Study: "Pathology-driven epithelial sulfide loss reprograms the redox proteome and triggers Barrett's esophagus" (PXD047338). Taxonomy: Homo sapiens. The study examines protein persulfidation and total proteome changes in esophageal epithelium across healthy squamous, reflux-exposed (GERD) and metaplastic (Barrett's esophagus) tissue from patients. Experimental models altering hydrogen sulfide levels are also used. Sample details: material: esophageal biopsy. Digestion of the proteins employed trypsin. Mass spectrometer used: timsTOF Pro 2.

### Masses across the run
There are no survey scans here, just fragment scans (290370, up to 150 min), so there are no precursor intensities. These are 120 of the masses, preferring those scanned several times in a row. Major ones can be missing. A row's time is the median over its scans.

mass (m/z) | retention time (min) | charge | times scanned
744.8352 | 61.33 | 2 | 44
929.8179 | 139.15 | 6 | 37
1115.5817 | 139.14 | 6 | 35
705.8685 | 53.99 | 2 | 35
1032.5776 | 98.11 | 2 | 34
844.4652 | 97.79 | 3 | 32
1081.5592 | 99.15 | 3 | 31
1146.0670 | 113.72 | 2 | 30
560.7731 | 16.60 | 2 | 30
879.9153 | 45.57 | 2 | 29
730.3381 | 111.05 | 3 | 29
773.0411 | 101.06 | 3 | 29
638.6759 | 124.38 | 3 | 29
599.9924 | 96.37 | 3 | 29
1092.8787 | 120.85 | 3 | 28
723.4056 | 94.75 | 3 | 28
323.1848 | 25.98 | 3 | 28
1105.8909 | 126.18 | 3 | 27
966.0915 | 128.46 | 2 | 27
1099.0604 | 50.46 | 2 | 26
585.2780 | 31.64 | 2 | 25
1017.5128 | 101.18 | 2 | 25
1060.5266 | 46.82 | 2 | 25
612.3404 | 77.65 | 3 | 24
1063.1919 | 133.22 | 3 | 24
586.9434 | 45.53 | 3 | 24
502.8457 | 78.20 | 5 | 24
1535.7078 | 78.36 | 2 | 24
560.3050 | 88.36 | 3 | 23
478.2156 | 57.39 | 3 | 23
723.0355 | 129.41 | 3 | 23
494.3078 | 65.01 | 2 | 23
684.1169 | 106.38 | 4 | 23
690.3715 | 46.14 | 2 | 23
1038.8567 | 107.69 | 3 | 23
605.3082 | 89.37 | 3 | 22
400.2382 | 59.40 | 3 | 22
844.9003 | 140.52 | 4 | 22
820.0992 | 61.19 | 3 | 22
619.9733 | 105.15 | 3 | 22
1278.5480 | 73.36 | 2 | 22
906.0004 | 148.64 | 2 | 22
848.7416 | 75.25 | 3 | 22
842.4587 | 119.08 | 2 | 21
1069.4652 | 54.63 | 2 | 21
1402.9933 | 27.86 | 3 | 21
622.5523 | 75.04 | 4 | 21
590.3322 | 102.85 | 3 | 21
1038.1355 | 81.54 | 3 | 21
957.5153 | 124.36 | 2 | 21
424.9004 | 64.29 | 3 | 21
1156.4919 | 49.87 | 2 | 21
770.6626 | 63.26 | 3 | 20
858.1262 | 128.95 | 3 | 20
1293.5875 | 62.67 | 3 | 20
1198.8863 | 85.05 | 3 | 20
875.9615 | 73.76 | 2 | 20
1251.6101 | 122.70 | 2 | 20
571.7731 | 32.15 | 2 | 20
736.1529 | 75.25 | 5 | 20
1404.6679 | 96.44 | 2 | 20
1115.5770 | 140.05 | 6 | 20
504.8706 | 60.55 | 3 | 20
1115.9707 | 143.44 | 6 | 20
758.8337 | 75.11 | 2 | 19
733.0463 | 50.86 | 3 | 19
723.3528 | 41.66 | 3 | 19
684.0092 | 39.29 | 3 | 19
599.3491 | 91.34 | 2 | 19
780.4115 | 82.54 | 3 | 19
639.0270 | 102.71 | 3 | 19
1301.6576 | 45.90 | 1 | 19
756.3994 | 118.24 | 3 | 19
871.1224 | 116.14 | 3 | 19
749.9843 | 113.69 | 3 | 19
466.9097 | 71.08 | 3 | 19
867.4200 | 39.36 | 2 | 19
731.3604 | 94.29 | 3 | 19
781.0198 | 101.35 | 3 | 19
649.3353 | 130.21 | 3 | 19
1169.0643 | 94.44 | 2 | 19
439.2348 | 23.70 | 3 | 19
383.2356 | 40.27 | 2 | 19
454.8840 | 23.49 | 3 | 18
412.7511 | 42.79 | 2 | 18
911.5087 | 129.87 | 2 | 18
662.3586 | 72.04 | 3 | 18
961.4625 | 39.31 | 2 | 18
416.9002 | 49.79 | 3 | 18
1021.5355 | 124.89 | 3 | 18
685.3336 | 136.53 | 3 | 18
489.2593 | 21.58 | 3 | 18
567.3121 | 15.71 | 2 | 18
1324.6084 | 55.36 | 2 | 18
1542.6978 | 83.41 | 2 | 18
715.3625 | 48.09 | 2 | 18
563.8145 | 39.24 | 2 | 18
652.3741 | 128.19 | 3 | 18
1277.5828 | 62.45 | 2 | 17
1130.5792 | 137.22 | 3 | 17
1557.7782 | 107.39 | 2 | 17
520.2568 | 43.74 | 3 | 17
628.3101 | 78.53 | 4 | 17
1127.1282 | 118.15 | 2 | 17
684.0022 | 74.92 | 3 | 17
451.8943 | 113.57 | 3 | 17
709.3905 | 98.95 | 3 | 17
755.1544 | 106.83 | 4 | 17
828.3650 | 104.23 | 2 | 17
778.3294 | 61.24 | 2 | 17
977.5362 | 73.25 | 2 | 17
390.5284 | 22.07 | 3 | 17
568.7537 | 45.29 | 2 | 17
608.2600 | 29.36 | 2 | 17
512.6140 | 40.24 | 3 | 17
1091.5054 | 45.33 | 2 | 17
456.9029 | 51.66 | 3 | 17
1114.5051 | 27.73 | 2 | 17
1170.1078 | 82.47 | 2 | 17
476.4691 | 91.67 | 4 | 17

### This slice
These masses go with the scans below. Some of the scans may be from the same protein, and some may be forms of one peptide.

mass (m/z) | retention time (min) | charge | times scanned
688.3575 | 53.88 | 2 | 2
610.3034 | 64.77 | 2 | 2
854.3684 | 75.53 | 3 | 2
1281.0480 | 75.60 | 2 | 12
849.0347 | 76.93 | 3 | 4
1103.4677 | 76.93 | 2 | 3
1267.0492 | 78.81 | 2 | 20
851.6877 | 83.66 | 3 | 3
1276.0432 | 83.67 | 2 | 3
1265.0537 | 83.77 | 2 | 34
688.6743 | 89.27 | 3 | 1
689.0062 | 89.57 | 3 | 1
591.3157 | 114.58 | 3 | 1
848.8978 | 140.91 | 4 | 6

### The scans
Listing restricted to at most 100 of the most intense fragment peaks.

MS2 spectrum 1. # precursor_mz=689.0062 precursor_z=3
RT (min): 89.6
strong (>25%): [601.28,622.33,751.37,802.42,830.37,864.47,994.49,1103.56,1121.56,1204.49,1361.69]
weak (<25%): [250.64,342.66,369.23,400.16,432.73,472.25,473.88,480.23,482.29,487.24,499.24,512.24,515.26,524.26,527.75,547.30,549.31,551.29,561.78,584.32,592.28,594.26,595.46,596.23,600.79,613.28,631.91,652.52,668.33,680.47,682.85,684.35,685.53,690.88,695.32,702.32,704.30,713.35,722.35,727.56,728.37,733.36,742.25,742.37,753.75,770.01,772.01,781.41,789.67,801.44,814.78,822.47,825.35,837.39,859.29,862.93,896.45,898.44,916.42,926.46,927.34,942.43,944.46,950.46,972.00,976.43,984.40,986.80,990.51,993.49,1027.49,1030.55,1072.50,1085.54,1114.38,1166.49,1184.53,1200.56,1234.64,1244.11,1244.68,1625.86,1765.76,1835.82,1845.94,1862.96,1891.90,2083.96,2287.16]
Peaks accounted for: 551.29 y4; 622.33 y5 +A; 751.37 y6 +E; 864.47 y7 +L; 432.73 y7^2; 993.49 y8 +E; 1121.56 y9 +Q; 1234.64 y10 +L; 702.32 b6; 830.37 b7 +Q; 1200.56 b10 +LQE; 600.79 b10^2; 733.36 y6-H2O; 1103.56 y9-H2O; 342.66 b6-H2O^2; 527.75 b9-NH3^2; 592.28 b10-NH3^2; 994.49 y8 iso1
Sequences that fit:
1. THFTSQQLQELEATFQR via the M+1 peak	high, 90%

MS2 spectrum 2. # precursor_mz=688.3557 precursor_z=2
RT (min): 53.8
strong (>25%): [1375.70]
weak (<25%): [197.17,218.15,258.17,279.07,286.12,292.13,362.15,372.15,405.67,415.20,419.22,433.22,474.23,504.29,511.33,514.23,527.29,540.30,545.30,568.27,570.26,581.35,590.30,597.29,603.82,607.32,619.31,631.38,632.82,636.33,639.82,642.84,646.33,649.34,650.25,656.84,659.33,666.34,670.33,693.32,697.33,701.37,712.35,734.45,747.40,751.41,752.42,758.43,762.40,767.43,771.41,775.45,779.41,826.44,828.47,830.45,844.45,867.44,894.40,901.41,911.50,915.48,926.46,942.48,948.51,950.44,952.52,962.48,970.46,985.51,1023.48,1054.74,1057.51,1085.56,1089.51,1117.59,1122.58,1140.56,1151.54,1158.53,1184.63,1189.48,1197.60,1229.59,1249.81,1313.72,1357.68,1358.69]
Peaks accounted for: 218.15 y2 +AK; 597.29 y5 +YDT; 666.34 b6; 779.41 b7 +I; 942.48 b8 +Y; 1057.51 b9 +D; 1229.59 b11 +TA; 762.40 b7-NH3; 1140.56 b10-H2O; 1375.70 p
Sequences that fit:
1. RAAYFGIYDTAK	very high, 98%

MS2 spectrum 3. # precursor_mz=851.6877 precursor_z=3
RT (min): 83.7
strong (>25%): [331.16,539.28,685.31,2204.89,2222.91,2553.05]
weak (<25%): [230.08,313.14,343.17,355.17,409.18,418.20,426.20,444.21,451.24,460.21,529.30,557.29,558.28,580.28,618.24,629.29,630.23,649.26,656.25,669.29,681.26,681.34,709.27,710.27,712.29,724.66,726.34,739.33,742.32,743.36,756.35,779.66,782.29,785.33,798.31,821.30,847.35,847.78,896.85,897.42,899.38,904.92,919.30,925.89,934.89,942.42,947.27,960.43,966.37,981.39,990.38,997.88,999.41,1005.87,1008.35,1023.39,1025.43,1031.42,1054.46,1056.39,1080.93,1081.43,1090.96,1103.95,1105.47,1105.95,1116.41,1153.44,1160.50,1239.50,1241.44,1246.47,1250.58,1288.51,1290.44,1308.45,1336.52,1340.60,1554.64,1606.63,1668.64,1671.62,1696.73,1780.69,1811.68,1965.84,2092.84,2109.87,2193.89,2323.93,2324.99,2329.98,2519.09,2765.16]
Peaks accounted for: 331.16 y3 +PQS; 460.21 y4 +E; 685.31 y6 +PQ; 756.35 y7 +A; 942.42 y9 +GE; 2109.87 y20; 230.08 b2 +DN; 343.17 b3 +L; 444.21 b4 +T; 557.29 b5 +L; 743.36 b6 +W; 1054.46 b9 +TAD[Cation:Al]; 1239.50 b11 +NA; 1554.64 b14 +GEE; 2222.91 b21; 739.33 y7-NH3; 2092.84 y20-NH3; 2193.89 y21-NH3; 426.20 b4-H2O; 539.28 b5-H2O; 726.34 b6-NH3; 1780.69 b17-NH3; 2204.89 b21-H2O; 529.30 a5; 580.28 int(PQEPQ)
Sequences that fit:
1. DNLTLWTADNAGEEGGEAPQEPQS with an aluminium ion in place of three protons (+23.958 Da); the site is not settled	high, 90%

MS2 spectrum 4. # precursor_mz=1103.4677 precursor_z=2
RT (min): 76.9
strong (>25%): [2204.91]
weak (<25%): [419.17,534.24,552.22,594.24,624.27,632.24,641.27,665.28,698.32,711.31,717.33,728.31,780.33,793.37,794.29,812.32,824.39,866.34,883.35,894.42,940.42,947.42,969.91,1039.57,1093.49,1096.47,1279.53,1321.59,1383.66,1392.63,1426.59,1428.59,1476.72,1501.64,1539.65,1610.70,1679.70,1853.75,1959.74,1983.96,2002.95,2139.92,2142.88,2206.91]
Peaks accounted for: 641.27 y5; 728.31 y6 +S; 594.24 b5; 665.28 b6 +A; 812.32 b7 +M[Oxidation]; 883.35 b8 +A; 794.29 b7-H2O
Sequences that fit:
1. TTFDEAM[Oxidation]ADLH[Oxidation]TLSEDSYK	very low, 25%
2. none of these	moderate, 75%

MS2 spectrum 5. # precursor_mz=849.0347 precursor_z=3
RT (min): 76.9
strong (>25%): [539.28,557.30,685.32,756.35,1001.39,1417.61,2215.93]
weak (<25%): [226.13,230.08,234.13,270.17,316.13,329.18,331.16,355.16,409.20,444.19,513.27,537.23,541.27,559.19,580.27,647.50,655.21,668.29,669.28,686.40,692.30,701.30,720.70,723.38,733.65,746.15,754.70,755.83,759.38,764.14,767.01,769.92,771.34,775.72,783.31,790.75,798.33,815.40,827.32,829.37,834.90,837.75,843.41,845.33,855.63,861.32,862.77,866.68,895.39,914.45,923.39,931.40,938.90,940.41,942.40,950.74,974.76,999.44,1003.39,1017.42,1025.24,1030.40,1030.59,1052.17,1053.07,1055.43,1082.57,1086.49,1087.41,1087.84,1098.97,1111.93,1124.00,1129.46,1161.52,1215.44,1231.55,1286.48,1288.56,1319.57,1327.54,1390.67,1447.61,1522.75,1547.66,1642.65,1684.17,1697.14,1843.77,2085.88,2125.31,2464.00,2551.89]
Peaks accounted for: 331.16 y3 +PQS; 685.32 y6 +PQE; 756.35 y7 +A; 942.40 y9 +GE; 999.44 y10 +G; 230.08 b2 +DN; 1231.55 b11; 1288.56 b12 +G; 1417.61 b13 +E; 2085.88 b20; 668.29 y6-NH3; 539.28 b5-H2O; 1843.77 b18-NH3; 355.16 int(PQE); 580.27 int(PQEPQ)
Sequences that fit:
1. DNLTLW[Oxidation]TADNAGEEGGEAPQEPQS	very low, 35%
2. none of these	moderate, 65%

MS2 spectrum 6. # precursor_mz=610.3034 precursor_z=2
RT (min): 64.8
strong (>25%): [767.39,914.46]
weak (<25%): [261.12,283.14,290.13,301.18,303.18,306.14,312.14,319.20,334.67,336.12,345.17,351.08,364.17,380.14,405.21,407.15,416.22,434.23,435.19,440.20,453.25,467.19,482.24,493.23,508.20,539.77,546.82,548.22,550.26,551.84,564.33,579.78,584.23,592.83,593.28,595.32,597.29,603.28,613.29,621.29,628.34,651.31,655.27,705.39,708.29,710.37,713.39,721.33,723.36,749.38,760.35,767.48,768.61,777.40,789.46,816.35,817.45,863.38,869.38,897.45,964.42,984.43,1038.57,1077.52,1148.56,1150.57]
Peaks accounted for: 319.20 y3 +TAK; 597.29 y5 +YD; 710.37 y6 +I; 767.39 y7 +G; 914.46 y8 +F; 1077.52 y9 +Y; 1148.56 y10 +A; 306.14 b3 +AAY; 749.38 y7-H2O; 380.14 int(YDT); 493.23 int(IYDT)
Sequences that fit:
1. AAYFGIYDTAK	very high, 99%

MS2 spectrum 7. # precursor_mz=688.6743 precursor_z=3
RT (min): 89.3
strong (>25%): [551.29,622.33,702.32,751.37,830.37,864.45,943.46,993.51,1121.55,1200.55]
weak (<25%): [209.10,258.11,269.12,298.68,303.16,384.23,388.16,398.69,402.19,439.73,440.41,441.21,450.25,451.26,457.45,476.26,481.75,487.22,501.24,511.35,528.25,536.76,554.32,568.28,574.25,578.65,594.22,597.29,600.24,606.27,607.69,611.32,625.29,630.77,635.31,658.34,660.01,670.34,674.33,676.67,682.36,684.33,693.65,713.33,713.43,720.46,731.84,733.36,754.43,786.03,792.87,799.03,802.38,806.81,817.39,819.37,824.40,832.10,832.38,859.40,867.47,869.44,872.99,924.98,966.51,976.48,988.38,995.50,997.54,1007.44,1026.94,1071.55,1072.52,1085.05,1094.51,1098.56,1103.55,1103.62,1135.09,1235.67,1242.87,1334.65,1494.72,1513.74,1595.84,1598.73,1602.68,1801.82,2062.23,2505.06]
Peaks accounted for: 450.25 y3 +FQR; 551.29 y4 +T; 622.33 y5 +A; 751.37 y6 +E; 864.45 y7 +L; 993.51 y8 +E; 1121.55 y9 +Q; 487.22 b4; 574.25 b5 +S; 702.32 b6 +Q; 830.37 b7 +Q; 943.46 b8 +L; 1200.55 b10 +QE; 1513.74 b13 +LEA; 303.16 y5-NH3^2; 733.36 y6-H2O; 976.48 y8-NH3; 1103.55 y9-H2O; 713.33 b12-NH3^2; 674.33 a6; 802.38 a7; 258.11 int(QE)
Sequences that fit:
1. THFTSQQLQELEATFQR	very high, 99%

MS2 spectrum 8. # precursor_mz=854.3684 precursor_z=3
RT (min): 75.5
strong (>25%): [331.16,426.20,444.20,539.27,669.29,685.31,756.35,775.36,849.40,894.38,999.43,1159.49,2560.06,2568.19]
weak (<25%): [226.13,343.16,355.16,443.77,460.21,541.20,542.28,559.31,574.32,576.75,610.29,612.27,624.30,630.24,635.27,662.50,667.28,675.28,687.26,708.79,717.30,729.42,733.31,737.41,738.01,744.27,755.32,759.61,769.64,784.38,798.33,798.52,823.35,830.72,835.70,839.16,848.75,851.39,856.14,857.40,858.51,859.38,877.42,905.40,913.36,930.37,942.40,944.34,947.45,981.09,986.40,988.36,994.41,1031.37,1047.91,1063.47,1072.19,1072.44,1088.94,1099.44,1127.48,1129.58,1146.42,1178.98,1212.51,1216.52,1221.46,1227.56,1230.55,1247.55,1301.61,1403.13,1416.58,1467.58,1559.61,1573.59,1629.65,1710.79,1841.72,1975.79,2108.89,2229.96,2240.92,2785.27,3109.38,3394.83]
Peaks accounted for: 331.16 y3 +PQS; 460.21 y4 +E; 685.31 y6 +PQ; 756.35 y7 +A; 942.40 y9 +GE; 999.43 y10 +G; 343.16 b3 +DNL; 444.20 b4 +T; 775.36 b6 +LW[Dioxidation]; 947.45 b8 +TA; 1247.55 b11 +DNA; 426.20 b4-H2O; 859.38 b7-NH3; 1159.49 b10-NH3; 1230.55 b11-NH3; 1416.58 b13-NH3; 355.16 int(PQE)
Sequences that fit:
1. DNLTLW[Dioxidation]TADNAGEEGGEAPQEPQS	low, 40%
2. none of these	low, 60%

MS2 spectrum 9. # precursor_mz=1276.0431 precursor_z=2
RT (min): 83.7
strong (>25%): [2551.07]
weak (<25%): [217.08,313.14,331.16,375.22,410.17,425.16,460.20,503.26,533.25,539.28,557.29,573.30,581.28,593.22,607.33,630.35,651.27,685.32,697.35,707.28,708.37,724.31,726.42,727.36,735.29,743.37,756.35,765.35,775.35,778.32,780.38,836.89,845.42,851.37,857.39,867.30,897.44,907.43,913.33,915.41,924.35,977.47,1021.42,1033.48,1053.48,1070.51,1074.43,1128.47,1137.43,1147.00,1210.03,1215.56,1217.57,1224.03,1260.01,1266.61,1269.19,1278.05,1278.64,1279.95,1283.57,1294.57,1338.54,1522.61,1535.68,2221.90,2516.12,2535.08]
Peaks accounted for: 331.16 y3 +PQS; 460.20 y4 +E; 685.32 y6 +PQ; 756.35 y7 +A; 1021.42 y10 +GGE[Cation:Na]; 557.29 b5; 743.37 b6 +W; 1215.56 b11; 217.08 y2-NH3; 539.28 b5-H2O; 897.44 b8-H2O; 2551.07 p
Sequences that fit:
1. DNLTLWTADNAGEEGGEAPQEPQS, carrying a sodium ion in place of a proton (+21.982 Da) at an undetermined site	low, 40%
2. none of these	low, 60%

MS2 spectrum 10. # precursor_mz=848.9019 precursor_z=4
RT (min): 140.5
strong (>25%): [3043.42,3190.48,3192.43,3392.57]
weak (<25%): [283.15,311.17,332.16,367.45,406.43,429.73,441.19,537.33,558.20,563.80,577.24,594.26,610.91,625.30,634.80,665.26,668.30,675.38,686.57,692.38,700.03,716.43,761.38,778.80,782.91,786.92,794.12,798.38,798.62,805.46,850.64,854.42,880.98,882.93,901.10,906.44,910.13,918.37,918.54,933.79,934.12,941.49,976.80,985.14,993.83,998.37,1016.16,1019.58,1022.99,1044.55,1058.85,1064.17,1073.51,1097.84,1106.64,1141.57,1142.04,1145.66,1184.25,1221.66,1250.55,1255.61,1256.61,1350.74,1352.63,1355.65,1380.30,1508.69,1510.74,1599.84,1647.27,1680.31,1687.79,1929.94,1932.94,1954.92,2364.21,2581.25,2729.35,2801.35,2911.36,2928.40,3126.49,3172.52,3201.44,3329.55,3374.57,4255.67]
Peaks accounted for: 692.38 y5; 805.46 y6 +I; 918.54 y7 +L; 1019.58 y8 +T; 1106.64 y9 +S; 1221.66 y10 +D; 675.38 y11^2 +K; 1599.84 y13 +SY; 1141.57 y19^2; 761.38 y19^3; 1255.61 y21^2 +DL; 2581.25 y22 +A; 910.13 y23^3 +M[Oxidation]; 933.79 y24^3 +A; 2928.40 y25 +E; 976.80 y25^3; 3043.42 y26 +D; 3190.48 y27 +F; 1064.17 y27^3; 798.38 y27^4; 1097.84 y28^3 +T; 998.37 b9; 1073.51 b28^3; 1355.65 y23-H2O^2; 2911.36 y25-NH3; 3126.49 y27-CH4SO; 3172.52 y27-H2O; 332.16 b3-H2O; 3201.44 b28-NH3; 3392.57 p
Sequences that fit:
1. TTFDEAM[Oxidation]ADLHTLSEDSYKDSTLIM[Dioxidation]QLLR	high, 85%
2. none of these	very low, 15%

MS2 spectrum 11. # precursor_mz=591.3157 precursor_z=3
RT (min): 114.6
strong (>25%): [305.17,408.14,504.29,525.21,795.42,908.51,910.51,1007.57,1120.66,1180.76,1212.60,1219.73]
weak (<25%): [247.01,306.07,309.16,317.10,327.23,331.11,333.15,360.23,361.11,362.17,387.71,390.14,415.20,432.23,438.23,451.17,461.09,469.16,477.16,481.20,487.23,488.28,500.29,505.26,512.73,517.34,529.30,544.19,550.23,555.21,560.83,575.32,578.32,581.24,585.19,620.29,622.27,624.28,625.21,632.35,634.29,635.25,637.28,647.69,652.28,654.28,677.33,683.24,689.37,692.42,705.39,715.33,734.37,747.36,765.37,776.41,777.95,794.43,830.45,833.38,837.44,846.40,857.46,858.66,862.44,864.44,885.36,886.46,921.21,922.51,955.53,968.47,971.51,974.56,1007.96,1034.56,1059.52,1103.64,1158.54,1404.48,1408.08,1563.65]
Peaks accounted for: 517.34 y4; 632.35 y5 +D; 795.42 y6 +Y; 908.51 y7 +L; 1007.57 y8 +V; 504.29 y8^2; 1120.66 y9 +L; 560.83 y9^2; 1219.73 y10 +V; 652.28 b7; 765.37 b8 +L; 864.44 b9 +V; 1103.64 y9-NH3; 317.10 b4-H2O; 747.36 b8-H2O; 624.28 a7; 333.15 int(GGAF); 360.23 int(FVL)
Sequences that fit:
1. GM[Dioxidation]GGAFVLVLYDEIKK	very low, 30%
2. GM[Dioxidation]GGAFVLVLYDELKK	very low, 10%
3. none of these	low, 60%

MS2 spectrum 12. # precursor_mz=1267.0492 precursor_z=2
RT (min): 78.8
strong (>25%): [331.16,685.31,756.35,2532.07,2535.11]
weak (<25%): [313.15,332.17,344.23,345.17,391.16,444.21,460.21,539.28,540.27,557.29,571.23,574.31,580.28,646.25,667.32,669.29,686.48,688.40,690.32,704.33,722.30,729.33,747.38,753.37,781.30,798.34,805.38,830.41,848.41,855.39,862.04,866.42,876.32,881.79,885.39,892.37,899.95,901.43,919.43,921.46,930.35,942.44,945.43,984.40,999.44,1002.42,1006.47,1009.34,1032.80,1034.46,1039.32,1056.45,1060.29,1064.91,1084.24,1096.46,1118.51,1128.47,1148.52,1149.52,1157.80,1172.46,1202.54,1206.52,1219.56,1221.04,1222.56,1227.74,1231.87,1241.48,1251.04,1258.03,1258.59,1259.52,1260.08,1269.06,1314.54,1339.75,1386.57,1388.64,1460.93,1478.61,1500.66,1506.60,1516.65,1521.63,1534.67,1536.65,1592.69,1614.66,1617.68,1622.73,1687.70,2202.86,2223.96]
Relative to scan 3, this peptide measures about 19.96 Da lighter. Recurring here: that scan's b4, b5, y3, y4, y6 and y7. Moved by the same mass: that scan's b11 to 1219.56, b14 to 1534.67.
Peaks accounted for: 331.16 y3 +PQS; 460.21 y4 +E; 685.31 y6 +PQ; 756.35 y7 +A; 885.39 y8 +E; 999.44 y10 +GG; 1128.47 y11 +E; 1314.54 y13 +GE; 1614.66 y16 +DNA; 444.21 b4; 557.29 b5 +L; 747.38 b6 +W[Trp->Kynurenin]; 848.41 b7 +T; 919.43 b8 +A; 1034.46 b9 +D; 1148.52 b10 +N; 1219.56 b11 +A; 1534.67 b14 +GEE; 313.15 y3-H2O; 571.23 y5-NH3; 539.28 b5-H2O; 540.27 b5-NH3; 830.41 b7-H2O; 901.43 b8-H2O; 1202.54 b11-NH3; 1258.59 b12-H2O; 1516.65 b14-H2O; 1258.03 p-H2O^2; 580.28 int(PQEPQ); 1149.52 b10 iso1
Sequences that fit:
1. DNLTLW[Trp->Kynurenin]TADNAGEEGGEAPQEPQS	high, 90%

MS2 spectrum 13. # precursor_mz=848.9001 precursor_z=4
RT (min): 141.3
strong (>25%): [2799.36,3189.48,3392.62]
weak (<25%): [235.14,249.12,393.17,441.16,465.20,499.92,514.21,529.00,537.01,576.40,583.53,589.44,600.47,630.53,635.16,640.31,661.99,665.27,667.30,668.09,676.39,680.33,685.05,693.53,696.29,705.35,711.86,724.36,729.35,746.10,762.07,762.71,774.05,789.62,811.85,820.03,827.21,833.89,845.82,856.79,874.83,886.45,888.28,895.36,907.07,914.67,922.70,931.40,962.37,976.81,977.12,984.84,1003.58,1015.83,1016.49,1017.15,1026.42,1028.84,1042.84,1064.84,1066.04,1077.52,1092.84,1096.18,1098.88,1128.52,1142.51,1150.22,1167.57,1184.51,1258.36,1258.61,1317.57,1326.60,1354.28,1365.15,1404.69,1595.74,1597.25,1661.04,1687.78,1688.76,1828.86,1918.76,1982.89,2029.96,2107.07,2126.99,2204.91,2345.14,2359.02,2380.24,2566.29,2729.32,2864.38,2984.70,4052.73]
Peaks accounted for: none
Sequences that fit: no confident match

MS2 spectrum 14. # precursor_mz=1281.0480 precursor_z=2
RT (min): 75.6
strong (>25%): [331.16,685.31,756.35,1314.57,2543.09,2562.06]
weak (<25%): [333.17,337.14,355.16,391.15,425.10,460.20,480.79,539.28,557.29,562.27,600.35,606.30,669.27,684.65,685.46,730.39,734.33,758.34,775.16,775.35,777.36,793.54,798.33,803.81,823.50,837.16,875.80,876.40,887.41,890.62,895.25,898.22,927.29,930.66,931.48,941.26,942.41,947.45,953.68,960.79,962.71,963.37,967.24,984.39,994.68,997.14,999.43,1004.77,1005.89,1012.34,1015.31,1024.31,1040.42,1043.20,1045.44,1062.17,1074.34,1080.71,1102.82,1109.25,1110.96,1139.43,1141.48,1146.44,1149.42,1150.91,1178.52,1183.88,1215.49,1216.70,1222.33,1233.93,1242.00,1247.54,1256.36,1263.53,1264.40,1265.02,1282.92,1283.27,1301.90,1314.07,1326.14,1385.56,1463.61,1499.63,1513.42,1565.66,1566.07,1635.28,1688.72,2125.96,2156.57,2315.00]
Relative to scan 3, this peptide measures about 8.04 Da heavier. Recurring here: that scan's b5, y3, y4, y6, y7 and y9. Shifted by that mass: scan 3's b11 to 1247.54.
Peaks accounted for: 331.16 y3 +PQS; 460.20 y4 +E; 685.31 y6 +PQ; 756.35 y7 +A; 942.41 y9 +GE; 999.43 y10 +G; 1385.56 y14; 1499.63 y15 +N; 557.29 b5; 775.35 b6 +W[Dioxidation]; 876.40 b7 +T; 947.45 b8 +A; 1247.54 b11 +DNA; 2315.00 y22-NH3; 539.28 b5-H2O; 758.34 b6-NH3; 1045.44 b9-NH3
Sequences that fit:
1. DNLTLW[Dioxidation]TADNAGEEGGEAPQEPQS	high, 90%

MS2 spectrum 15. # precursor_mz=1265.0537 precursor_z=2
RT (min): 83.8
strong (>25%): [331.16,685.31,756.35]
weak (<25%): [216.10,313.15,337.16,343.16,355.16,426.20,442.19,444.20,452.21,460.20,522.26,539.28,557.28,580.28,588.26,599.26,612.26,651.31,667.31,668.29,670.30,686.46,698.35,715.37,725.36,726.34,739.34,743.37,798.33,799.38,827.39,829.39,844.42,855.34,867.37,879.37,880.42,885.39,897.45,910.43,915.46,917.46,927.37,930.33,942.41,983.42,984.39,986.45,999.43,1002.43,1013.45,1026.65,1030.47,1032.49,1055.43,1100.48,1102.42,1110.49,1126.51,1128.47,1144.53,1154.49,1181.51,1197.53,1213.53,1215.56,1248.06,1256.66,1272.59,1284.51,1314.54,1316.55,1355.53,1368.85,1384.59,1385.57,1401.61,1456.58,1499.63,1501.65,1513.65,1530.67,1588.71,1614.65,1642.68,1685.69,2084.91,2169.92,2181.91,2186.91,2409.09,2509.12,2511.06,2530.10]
Against scan 12, the neutral mass is about 3.99 Da lighter. The peaks in common include scan 12's y4, y6, y7, y8, y10, y11, y13 and y16. Shifted by that mass: scan 12's b6 to 743.37, b7 to 844.42, b8 to 915.46, b9 to 1030.47, b10 to 1144.53.
Peaks accounted for: 331.16 y3 +PQS; 460.20 y4 +E; 588.26 y5 +Q; 685.31 y6 +P; 756.35 y7 +A; 885.39 y8 +E; 942.41 y9 +G; 999.43 y10 +G; 1128.47 y11 +E; 1314.54 y13 +GE; 1385.57 y14 +A; 1499.63 y15 +N; 1614.65 y16 +D; 1685.69 y17 +A; 2186.91 y21; 343.16 b3 +DNL; 444.20 b4 +T; 557.28 b5 +L; 743.37 b6 +W; 844.42 b7 +T; 915.46 b8 +A; 1030.47 b9 +D; 1144.53 b10 +N; 1215.56 b11 +A; 1272.59 b12 +G; 1401.61 b13 +E; 1530.67 b14 +E; 216.10 y2-H2O; 313.15 y3-H2O; 442.19 y4-H2O; 667.31 y6-H2O; 668.29 y6-NH3; 739.34 y7-NH3; 867.37 y8-H2O; 1110.49 y11-H2O; 2169.92 y21-NH3; 426.20 b4-H2O; 539.28 b5-H2O; 725.36 b6-H2O; 726.34 b6-NH3; 827.39 b7-NH3; 897.45 b8-H2O; 1013.45 b9-NH3; 1126.51 b10-H2O; 1197.53 b11-H2O; 1384.59 b13-NH3; 1513.65 b14-NH3; 2181.91 b21-NH3; 715.37 a6; 355.16 int(PQE); 452.21 int(PQEP)
Sequences that fit:
1. DNLTLWTADNAGEEGGEAPQEPQS	very high, 99%

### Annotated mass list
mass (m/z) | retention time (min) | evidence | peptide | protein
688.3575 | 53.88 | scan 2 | RAAYFGIYDTAK | SLC25A5
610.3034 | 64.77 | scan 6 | AAYFGIYDTAK | SLC25A5
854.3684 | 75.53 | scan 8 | DNLTLW[Dioxidation]TADNAGEEGGEAPQEPQS (only a guess) | SFN, if the peptide is right
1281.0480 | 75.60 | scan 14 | DNLTLW[Dioxidation]TADNAGEEGGEAPQEPQS | SFN
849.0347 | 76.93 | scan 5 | DNLTLW[Oxidation]TADNAGEEGGEAPQEPQS (only a guess) | SFN, if the peptide is right
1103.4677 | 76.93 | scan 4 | TTFDEAM[Oxidation]ADLH[Oxidation]TLSEDSYK (only a guess) | SFN, if the peptide is right
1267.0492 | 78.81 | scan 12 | DNLTLW[Trp->Kynurenin]TADNAGEEGGEAPQEPQS | SFN
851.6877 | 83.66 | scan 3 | DNLTLWTADNAGEEGGEAPQEPQS and an aluminium ion in place of three protons (+23.958 Da), position not fixed by the fragments | SFN
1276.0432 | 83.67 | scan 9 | DNLTLWTADNAGEEGGEAPQEPQS, carrying a sodium ion in place of a proton (+21.982 Da) at an undetermined site (only a guess) | SFN, if the peptide is right
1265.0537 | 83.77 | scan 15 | DNLTLWTADNAGEEGGEAPQEPQS | SFN
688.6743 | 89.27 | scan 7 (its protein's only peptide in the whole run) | THFTSQQLQELEATFQR | PITX1 (or a close relative) (rests on one peptide)
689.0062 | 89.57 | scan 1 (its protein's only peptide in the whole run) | THFTSQQLQELEATFQR via the M+1 peak | PITX1 (or a close relative) (rests on one peptide)
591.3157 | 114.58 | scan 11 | GM[Dioxidation]GGAFVLVLYDEIKK (only a guess) | SLC25A5 (or a close relative), if the peptide is right
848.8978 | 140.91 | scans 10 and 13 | TTFDEAM[Oxidation]ADLHTLSEDSYKDSTLIM[Dioxidation]QLLR | SFN

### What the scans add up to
- Scans 2 and 6: 2 peptides of ADP/ATP translocase 2 (SLC25A5, P05141). These scans cover residues 188-199 of its 298 residues. Scan 11 may belong here too.
- Scans 3, 10, 12, 14 and 15: 2 peptides of 14-3-3 protein sigma (SFN, P31947). These scans cover residues 196-248 of its 248 residues. Scans 4, 5, 8 and 9 may belong here too.